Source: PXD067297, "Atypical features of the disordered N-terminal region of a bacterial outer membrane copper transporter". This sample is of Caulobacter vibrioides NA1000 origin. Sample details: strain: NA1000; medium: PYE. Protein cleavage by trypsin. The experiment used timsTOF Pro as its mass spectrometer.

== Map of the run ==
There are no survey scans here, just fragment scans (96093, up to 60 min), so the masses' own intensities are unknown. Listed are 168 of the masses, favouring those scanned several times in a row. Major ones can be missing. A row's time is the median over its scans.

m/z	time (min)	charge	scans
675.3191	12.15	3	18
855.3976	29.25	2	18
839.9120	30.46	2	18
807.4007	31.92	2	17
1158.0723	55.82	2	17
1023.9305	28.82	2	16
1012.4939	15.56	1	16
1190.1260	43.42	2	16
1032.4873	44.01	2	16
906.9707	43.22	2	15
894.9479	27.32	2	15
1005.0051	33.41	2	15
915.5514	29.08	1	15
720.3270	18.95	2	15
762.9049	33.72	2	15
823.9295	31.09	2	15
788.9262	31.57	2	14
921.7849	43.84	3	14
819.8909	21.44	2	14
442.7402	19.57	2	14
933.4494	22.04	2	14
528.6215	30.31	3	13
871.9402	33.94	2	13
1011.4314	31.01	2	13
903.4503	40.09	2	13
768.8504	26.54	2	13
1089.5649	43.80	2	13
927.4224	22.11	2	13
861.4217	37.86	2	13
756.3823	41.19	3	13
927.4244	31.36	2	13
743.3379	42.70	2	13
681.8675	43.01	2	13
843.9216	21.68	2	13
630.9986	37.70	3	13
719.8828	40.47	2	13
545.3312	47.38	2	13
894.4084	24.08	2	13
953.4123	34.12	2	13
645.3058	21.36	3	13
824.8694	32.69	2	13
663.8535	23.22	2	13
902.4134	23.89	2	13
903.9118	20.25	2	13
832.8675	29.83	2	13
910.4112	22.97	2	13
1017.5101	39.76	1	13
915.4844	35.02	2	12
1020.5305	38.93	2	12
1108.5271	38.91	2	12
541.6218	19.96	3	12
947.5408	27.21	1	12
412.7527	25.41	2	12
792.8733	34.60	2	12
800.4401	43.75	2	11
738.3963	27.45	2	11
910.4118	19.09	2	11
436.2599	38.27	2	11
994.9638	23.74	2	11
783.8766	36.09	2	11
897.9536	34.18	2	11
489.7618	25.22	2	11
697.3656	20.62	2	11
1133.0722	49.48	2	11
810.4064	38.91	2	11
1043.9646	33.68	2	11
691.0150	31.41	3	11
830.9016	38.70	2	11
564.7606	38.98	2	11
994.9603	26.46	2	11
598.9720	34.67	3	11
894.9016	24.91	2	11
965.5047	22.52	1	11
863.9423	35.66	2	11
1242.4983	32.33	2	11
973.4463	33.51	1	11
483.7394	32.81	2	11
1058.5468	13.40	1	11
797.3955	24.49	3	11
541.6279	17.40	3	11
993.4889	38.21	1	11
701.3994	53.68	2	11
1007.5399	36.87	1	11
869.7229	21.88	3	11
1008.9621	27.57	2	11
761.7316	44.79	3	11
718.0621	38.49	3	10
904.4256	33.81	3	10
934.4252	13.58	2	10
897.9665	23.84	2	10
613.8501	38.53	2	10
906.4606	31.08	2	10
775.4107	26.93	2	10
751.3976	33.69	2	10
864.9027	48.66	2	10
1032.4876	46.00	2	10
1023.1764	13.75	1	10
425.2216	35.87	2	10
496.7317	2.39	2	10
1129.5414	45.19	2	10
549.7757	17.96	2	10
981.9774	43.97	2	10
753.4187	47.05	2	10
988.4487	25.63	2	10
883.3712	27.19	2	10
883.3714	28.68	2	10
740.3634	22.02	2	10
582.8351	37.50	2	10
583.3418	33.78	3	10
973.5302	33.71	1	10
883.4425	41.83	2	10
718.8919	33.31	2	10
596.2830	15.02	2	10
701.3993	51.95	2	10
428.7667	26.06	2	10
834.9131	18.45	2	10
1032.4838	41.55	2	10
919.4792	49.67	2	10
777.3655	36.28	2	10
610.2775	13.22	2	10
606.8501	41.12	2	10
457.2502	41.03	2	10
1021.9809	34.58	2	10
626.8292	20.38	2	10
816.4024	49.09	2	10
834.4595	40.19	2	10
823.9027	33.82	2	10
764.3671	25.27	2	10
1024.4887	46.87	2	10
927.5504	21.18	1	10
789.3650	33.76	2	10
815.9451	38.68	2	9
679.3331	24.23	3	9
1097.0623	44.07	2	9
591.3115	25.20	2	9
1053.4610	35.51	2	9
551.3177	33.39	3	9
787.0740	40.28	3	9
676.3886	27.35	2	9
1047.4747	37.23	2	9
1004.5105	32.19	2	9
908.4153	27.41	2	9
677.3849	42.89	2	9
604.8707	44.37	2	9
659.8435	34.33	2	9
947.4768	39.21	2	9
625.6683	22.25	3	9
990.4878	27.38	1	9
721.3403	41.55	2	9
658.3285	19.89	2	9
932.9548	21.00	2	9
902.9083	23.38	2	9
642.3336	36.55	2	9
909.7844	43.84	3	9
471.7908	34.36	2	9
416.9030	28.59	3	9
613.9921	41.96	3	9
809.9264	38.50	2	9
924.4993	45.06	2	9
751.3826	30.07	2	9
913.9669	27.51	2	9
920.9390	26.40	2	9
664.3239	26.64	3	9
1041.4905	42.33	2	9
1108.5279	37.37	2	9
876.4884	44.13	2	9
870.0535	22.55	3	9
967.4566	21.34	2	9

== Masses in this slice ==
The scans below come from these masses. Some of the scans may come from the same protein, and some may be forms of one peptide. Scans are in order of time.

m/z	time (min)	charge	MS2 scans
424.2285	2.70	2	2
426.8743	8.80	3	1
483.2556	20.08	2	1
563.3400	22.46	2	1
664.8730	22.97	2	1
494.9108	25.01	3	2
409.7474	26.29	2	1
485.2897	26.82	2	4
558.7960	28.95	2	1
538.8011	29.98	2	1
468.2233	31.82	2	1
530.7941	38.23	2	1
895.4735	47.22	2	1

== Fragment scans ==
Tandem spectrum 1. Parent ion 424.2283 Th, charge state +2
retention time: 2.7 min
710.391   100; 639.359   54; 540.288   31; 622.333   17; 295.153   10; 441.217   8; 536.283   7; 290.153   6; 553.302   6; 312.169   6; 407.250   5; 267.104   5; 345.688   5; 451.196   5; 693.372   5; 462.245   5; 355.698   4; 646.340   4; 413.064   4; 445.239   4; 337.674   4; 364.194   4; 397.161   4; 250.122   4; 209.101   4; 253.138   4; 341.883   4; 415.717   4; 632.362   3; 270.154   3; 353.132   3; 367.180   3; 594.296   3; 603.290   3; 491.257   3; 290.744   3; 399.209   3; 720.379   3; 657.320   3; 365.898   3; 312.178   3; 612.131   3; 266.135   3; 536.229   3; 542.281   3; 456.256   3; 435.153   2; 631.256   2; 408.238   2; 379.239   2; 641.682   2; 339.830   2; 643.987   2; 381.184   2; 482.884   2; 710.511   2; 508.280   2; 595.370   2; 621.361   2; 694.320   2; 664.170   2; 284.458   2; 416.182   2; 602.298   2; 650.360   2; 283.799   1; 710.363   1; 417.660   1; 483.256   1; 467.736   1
Assigned peaks: 209.101 = b2 | 295.153 = y2-NH3 | 312.178 = y2 | 355.698 = y6++ | 415.717 = prec-NH3++ | 441.217 = y3 | 536.283 = b5 | 540.288 = y4 | 622.333 = y5-NH3 | 639.359 = y5 | 693.372 = y6-NH3 | 710.391 = y6
Peptide matches:
- HAVVEHR 98%

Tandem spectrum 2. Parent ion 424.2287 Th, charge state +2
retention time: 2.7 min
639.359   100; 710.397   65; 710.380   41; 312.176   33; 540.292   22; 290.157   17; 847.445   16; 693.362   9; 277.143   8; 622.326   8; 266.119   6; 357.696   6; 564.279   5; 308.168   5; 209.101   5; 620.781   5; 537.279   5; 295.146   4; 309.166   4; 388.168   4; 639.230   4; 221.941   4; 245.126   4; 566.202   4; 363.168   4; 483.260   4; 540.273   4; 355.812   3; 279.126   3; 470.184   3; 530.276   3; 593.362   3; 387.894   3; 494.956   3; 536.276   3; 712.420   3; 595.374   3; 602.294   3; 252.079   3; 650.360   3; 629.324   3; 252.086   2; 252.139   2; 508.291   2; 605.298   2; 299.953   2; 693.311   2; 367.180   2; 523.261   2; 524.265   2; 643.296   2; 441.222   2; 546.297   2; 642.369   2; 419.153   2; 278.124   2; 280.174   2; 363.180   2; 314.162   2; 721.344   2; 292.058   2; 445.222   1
The same precursor as scan 1 and at about the same time. Shared peaks include scan 1's b2, b5, y2, y3, y4, y5 and y6.
Assigned peaks: 209.101 = b2 | 280.174 = a3 | 290.157 = b3-H2O | 295.146 = y2-NH3 | 308.168 = b3 | 312.176 = y2 | 441.222 = y3 | 508.291 = a5 | 523.261 = y4-NH3 | 536.276 = b5 | 540.292 = y4 | 622.326 = y5-NH3 | 639.359 = y5 | 693.362 = y6-NH3 | 710.397 = y6
Peptide matches:
- HAVVEHR 99%

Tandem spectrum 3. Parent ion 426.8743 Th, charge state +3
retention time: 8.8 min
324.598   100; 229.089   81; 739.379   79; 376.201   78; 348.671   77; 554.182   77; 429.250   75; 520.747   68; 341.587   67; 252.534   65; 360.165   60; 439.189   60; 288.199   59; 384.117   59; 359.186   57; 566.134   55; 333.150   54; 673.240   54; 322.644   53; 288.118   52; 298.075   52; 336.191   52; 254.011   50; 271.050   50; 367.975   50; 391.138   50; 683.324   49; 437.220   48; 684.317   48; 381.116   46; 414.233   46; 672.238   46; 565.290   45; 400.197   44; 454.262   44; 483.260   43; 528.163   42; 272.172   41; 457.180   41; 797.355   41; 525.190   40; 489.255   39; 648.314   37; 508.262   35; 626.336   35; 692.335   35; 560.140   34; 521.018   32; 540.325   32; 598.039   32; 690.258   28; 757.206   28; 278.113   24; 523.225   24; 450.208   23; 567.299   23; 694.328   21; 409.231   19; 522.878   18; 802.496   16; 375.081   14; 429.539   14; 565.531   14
Assigned peaks: 272.172 = y2 | 333.150 = y6-NH3++ | 336.191 = b3-NH3 | 409.231 = y3 | 567.299 = y5 | 797.355 = y7
Peptide matches:
- (pyro)-QKLEDDSAHPR 90%

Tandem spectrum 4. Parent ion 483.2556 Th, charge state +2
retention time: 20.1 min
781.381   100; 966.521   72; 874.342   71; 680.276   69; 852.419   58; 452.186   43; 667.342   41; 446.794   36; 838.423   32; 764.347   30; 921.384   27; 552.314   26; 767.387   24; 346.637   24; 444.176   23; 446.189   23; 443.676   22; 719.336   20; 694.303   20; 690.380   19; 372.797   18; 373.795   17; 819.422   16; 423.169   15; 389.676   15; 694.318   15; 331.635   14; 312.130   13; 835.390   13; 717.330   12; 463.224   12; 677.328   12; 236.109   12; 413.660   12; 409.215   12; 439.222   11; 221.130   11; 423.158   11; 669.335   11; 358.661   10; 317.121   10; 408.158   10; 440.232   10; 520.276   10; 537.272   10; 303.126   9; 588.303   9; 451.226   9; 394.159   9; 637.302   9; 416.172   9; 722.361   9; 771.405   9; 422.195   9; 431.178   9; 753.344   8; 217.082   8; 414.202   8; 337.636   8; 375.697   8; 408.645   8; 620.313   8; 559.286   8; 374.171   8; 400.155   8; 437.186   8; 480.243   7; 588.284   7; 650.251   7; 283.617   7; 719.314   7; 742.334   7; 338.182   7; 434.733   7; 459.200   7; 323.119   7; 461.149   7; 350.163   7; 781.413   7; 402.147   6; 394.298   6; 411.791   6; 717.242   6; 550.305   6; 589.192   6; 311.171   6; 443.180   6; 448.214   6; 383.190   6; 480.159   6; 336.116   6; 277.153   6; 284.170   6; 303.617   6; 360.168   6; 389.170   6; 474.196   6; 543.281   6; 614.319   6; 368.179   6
Assigned peaks: 338.182 = y2 | 414.202 = b4 | 552.314 = y4 | 667.342 = y5 | 764.347 = y6-NH3 | 781.381 = y6 | 835.390 = y7-NH3 | 852.419 = y7
Peptide matches:
- LANDITYR 99%

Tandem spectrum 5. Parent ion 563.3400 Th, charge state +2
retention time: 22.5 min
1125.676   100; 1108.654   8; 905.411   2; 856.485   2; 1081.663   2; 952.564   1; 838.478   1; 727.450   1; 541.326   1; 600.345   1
Assigned peaks: 727.450 = y6 | 838.478 = b7 | 856.485 = y7 | 952.564 = y8-NH3 | 1125.676 = prec
Peptide matches:
- RLEQTPLIR 90%

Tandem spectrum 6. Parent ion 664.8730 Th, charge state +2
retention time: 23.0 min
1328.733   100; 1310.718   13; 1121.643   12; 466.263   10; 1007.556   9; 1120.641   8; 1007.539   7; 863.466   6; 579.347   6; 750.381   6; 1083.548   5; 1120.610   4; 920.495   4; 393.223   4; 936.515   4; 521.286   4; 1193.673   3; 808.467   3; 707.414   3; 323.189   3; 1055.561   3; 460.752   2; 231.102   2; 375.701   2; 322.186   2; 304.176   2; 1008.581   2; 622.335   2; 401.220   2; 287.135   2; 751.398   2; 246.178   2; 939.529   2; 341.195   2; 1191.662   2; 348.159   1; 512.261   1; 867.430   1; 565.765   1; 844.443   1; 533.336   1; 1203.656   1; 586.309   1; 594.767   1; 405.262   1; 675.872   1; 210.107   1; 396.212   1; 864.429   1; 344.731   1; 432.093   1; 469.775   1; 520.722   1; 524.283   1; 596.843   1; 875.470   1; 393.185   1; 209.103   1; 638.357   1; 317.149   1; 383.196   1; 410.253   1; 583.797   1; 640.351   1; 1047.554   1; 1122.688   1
Assigned peaks: 209.103 = b2 | 246.178 = y2 | 304.176 = b3-H2O | 322.186 = b3 | 375.701 = b7++ | 393.223 = b4 | 396.212 = y7-NH3++ | 460.752 = b9++ | 466.263 = y4 | 521.286 = b5 | 579.347 = y5 | 622.335 = b6 | 707.414 = y6 | 750.381 = b7 | 808.467 = y7 | 863.466 = b8 | 920.495 = b9 | 936.515 = y8 | 1007.556 = y9 | 1055.561 = a10 | 1083.548 = b10 | 1120.641 = y10 | 1191.662 = y11 | 1328.733 = prec
Peptide matches:
- HALAQTQLGYVK 99%

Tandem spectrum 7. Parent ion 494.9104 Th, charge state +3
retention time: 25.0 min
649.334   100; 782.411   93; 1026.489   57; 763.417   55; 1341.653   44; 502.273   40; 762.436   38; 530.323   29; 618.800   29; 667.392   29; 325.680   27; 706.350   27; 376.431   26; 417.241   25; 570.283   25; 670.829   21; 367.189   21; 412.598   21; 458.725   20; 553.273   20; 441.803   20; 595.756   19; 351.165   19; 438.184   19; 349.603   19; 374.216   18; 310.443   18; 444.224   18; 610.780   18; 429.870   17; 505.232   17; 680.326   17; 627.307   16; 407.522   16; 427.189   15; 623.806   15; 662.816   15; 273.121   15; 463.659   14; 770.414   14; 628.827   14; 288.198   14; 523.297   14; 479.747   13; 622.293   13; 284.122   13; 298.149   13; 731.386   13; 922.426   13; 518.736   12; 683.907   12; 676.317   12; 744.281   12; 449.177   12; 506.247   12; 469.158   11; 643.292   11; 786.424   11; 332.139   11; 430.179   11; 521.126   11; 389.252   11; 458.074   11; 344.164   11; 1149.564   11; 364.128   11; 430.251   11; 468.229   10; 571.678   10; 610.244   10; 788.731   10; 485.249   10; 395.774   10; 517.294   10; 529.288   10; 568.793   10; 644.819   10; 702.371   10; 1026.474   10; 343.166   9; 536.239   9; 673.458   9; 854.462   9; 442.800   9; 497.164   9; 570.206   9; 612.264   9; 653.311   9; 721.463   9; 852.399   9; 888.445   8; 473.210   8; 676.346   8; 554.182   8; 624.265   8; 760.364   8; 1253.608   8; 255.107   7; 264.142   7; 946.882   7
Assigned peaks: 288.198 = y2 | 325.680 = y5-NH3++ | 417.241 = y3 | 497.164 = int(DEDH) | 505.232 = y8-NH3++ | 530.323 = y4 | 570.283 = y9++ | 618.800 = y10-NH3++ | 627.307 = y10++ | 667.392 = y5 | 670.829 = y11++ | 706.350 = y12++ | 782.411 = y6 | 1026.489 = y8 | 1253.608 = y10
Peptide matches:
- AASNIDEDHLELR 99%

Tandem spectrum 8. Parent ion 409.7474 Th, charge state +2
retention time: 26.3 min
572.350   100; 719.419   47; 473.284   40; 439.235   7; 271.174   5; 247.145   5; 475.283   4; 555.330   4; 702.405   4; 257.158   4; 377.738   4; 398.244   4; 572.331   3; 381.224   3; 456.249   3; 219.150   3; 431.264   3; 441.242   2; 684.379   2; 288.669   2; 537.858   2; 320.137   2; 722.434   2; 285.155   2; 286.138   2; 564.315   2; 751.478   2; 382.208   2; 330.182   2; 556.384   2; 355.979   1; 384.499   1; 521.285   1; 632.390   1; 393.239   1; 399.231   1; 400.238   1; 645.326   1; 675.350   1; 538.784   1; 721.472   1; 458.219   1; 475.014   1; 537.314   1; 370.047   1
Assigned peaks: 219.150 = a2 | 247.145 = b2 | 271.174 = y2-NH3 | 285.155 = int(VGQ) | 399.231 = y3-NH3 | 456.249 = y4-NH3 | 473.284 = y4 | 555.330 = y5-NH3 | 572.350 = y5 | 702.405 = y6-NH3 | 719.419 = y6
Peptide matches:
- VFVGQLR 98%

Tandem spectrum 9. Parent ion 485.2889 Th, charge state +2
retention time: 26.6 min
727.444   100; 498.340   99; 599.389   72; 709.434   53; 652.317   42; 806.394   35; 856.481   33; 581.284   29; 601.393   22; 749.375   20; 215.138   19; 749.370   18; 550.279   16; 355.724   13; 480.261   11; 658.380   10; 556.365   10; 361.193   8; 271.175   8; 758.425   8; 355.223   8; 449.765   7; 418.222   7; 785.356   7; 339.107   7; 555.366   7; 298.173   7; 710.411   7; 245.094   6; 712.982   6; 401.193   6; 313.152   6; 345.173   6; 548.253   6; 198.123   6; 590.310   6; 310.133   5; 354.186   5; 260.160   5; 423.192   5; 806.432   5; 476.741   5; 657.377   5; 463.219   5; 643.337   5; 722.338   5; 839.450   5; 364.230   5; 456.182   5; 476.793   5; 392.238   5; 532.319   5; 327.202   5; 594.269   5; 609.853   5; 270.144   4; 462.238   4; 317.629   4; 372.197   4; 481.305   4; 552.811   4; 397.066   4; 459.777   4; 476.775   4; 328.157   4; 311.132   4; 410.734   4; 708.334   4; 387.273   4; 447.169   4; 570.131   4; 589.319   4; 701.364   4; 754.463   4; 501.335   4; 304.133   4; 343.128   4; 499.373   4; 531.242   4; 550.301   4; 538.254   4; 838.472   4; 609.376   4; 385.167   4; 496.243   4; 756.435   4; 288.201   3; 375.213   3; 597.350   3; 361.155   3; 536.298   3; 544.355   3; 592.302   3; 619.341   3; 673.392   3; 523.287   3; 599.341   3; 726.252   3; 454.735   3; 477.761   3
Assigned peaks: 215.138 = a2 | 271.175 = y2-NH3 | 288.201 = y2 | 355.223 = y6-H2O++ | 364.230 = y6++ | 476.775 = prec-NH3++ | 481.305 = y4-NH3 | 498.340 = y4 | 599.389 = y5 | 709.434 = y6-H2O | 710.411 = y6-NH3 | 727.444 = y6 | 838.472 = y7-H2O | 839.450 = y7-NH3 | 856.481 = y7
Peptide matches:
- LEQTPLIR 98%

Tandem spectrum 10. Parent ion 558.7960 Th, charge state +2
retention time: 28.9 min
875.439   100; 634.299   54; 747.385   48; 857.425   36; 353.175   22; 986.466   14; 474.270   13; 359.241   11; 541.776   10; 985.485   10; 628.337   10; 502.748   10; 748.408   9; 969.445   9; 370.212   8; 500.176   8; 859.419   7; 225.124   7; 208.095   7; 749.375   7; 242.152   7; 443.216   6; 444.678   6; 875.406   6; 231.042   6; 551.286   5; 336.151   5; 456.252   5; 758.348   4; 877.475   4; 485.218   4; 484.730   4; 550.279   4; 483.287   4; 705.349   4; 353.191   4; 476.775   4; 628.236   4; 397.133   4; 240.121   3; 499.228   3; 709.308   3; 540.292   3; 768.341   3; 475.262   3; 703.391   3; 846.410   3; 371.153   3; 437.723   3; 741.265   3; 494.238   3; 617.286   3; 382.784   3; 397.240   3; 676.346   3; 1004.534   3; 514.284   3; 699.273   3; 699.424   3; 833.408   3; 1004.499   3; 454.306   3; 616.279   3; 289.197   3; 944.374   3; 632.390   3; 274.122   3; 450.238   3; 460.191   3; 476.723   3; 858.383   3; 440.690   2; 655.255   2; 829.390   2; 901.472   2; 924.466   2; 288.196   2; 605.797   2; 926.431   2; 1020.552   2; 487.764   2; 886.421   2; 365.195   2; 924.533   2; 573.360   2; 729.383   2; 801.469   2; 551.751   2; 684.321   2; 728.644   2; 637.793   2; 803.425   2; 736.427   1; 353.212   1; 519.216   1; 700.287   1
Assigned peaks: 225.124 = b2-NH3 | 242.152 = b2 | 274.122 = int(LC(cam)) | 359.241 = y3 | 365.195 = y6-H2O++ | 370.212 = b3 | 456.252 = y4-H2O | 460.191 = int(LC(cam)DA) | 474.270 = y4 | 483.287 = b4 | 550.279 = prec-NH3++ | 616.279 = y5-H2O | 634.299 = y5 | 729.383 = y6-H2O | 747.385 = y6 | 758.348 = b6 | 829.390 = b7 | 857.425 = y7-H2O | 875.439 = y7 | 924.466 = b8-H2O | 985.485 = y8-H2O | 986.466 = y8-NH3
Peptide matches:
- LQQLC(cam)DALR 99%

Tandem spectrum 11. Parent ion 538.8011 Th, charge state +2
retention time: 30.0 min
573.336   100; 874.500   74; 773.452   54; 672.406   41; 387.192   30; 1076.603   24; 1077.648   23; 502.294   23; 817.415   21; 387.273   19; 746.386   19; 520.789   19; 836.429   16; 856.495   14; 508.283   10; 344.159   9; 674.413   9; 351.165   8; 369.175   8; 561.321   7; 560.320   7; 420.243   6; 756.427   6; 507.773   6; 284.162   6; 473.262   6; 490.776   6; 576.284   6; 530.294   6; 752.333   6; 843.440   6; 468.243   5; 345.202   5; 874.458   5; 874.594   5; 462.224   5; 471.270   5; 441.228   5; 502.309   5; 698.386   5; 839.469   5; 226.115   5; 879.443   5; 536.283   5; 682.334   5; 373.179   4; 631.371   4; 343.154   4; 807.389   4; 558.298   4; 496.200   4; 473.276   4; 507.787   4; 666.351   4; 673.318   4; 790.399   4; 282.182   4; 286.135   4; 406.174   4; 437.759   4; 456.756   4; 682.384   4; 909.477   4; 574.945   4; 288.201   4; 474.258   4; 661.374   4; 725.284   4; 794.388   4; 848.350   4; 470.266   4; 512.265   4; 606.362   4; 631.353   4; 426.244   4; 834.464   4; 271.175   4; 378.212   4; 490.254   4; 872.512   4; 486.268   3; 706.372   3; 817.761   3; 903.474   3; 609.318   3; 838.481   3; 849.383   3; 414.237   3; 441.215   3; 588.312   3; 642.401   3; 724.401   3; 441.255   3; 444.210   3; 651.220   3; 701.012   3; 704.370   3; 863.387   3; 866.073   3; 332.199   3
Assigned peaks: 271.175 = y2-NH3 | 288.201 = y2 | 387.192 = b4-H2O | 387.273 = y3 | 437.759 = y8++ | 502.294 = y4 | 530.294 = prec-NH3++ | 573.336 = y5 | 672.406 = y6 | 756.427 = y7-NH3 | 773.452 = y7 | 856.495 = y8-H2O | 874.500 = y8 | 1076.603 = prec
Peptide matches:
- TTTTVADVLR 99%

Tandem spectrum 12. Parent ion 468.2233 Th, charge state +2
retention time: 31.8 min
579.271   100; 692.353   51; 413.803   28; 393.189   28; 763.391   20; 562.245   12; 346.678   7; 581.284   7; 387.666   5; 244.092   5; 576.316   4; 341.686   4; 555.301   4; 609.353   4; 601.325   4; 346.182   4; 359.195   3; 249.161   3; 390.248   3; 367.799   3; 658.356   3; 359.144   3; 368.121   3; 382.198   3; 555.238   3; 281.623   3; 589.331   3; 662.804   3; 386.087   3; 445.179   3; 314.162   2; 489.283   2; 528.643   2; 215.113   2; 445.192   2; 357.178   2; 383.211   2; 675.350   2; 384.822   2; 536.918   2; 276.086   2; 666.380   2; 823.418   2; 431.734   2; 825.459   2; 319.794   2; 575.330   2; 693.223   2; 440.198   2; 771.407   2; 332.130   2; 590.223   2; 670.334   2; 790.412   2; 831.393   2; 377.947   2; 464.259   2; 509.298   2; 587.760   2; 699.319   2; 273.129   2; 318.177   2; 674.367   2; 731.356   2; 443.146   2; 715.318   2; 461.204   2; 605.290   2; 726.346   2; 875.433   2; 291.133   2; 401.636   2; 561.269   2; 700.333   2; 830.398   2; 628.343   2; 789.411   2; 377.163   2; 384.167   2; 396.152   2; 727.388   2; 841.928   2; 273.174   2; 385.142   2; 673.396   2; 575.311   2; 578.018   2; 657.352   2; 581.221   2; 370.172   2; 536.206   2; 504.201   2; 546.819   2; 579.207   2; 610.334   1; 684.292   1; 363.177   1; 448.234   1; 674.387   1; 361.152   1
Assigned peaks: 244.092 = b3 | 281.623 = y4-NH3++ | 346.678 = y5++ | 357.178 = b4 | 382.198 = y6++ | 393.189 = y3 | 561.269 = y4-H2O | 562.245 = y4-NH3 | 579.271 = y4 | 692.353 = y5 | 763.391 = y6
Peptide matches:
- DGALWMSR 95%

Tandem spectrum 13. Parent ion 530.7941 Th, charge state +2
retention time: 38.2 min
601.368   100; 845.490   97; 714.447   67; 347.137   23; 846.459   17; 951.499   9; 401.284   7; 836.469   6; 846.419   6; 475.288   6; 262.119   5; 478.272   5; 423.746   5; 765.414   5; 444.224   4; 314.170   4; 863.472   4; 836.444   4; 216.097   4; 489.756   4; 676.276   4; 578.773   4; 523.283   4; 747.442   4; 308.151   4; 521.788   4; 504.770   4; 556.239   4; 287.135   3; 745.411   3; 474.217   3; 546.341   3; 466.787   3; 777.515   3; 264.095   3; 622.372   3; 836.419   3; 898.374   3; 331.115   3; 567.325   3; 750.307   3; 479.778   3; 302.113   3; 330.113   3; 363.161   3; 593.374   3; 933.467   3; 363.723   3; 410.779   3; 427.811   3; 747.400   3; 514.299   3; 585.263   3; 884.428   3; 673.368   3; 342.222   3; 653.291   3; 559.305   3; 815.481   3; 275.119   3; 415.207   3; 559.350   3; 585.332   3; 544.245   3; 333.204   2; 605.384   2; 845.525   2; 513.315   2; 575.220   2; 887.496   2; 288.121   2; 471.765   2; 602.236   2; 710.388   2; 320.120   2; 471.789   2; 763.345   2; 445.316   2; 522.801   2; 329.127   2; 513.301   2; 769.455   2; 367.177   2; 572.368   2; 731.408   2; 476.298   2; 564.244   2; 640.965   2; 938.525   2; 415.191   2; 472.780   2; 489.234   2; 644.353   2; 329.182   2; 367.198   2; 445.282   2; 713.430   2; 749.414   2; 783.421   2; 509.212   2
Assigned peaks: 216.097 = b2 | 314.170 = int(IAE) | 329.127 = b3-H2O | 330.113 = b3-NH3 | 347.137 = b3 | 401.284 = y3 | 444.224 = int(QMIA) | 478.272 = y8-H2O++ | 513.301 = y4-NH3 | 521.788 = prec-H2O++ | 601.368 = y5 | 714.447 = y6 | 845.490 = y7
Peptide matches:
- SQMIAELIR 98%

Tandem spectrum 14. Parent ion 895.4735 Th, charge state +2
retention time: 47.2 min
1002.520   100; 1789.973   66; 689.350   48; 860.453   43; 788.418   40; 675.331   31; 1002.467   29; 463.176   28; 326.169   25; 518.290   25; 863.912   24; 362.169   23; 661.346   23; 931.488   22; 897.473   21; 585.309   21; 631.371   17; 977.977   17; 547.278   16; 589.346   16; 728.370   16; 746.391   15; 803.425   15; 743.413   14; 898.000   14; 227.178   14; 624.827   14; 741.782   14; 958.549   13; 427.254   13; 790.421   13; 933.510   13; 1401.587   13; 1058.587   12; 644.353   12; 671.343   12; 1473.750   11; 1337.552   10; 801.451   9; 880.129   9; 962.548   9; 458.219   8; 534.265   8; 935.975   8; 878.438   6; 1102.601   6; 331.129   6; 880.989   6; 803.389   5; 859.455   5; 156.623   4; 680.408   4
Assigned peaks: 227.178 = b2 | 362.169 = int(DFV) | 427.254 = b4 | 518.290 = y4 | 624.827 = y12++ | 631.371 = y5 | 671.343 = b6-H2O | 689.350 = b6 | 746.391 = y6 | 788.418 = b7 | 803.425 = y7 | 859.455 = b8 | 860.453 = y8 | 931.488 = y9 | 1002.520 = y10
Peptide matches:
- LLEADFVAAGGDLETIR 99%

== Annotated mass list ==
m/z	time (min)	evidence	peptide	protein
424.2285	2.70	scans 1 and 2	HAVVEHR	3-oxoacyl-ACP synthase (A0A0H3C839)
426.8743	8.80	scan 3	(pyro)-QKLEDDSAHPR	kdpE
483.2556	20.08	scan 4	LANDITYR	Uncharacterized protein (A0A0H3C788)
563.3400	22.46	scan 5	RLEQTPLIR	3-oxoacyl-ACP synthase (A0A0H3C839)
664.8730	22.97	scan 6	HALAQTQLGYVK	Nickel-responsive regulator NikR (A0A0H3C7P4)
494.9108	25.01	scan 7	AASNIDEDHLELR	3-oxoacyl-ACP synthase (A0A0H3C839)
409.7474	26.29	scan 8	VFVGQLR	kdpE
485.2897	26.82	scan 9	LEQTPLIR	3-oxoacyl-ACP synthase (A0A0H3C839)
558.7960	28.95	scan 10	LQQLC(cam)DALR	Nickel-responsive regulator NikR (A0A0H3C7P4)
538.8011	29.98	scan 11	TTTTVADVLR	3-oxoacyl-ACP synthase (A0A0H3C839)
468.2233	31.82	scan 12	DGALWMSR	3-oxoacyl-ACP synthase (A0A0H3C839)
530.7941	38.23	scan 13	SQMIAELIR	Nickel-responsive regulator NikR (A0A0H3C7P4)
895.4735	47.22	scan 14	LLEADFVAAGGDLETIR	3-oxoacyl-ACP synthase (A0A0H3C839)

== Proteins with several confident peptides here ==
- Scans 1, 2, 5, 7, 9, 11, 12 and 14: 7 peptides of 3-oxoacyl-ACP synthase (CCNA_00907, A0A0H3C839). These scans cover residues 22-31, 43-51, 76-96, 102-108 and 112-128 of its 242 residues.
- Scans 3 and 8: 2 peptides of Two-component response regulator kdpE (kdpE, A0A0H3C8M3). These scans cover residues 198-215 of its 232 residues.
- Scans 6, 10 and 13: 3 peptides of Nickel-responsive regulator NikR (CCNA_01902, A0A0H3C7P4). These scans cover residues 39-47, 79-90 and 118-126 of its 162 residues.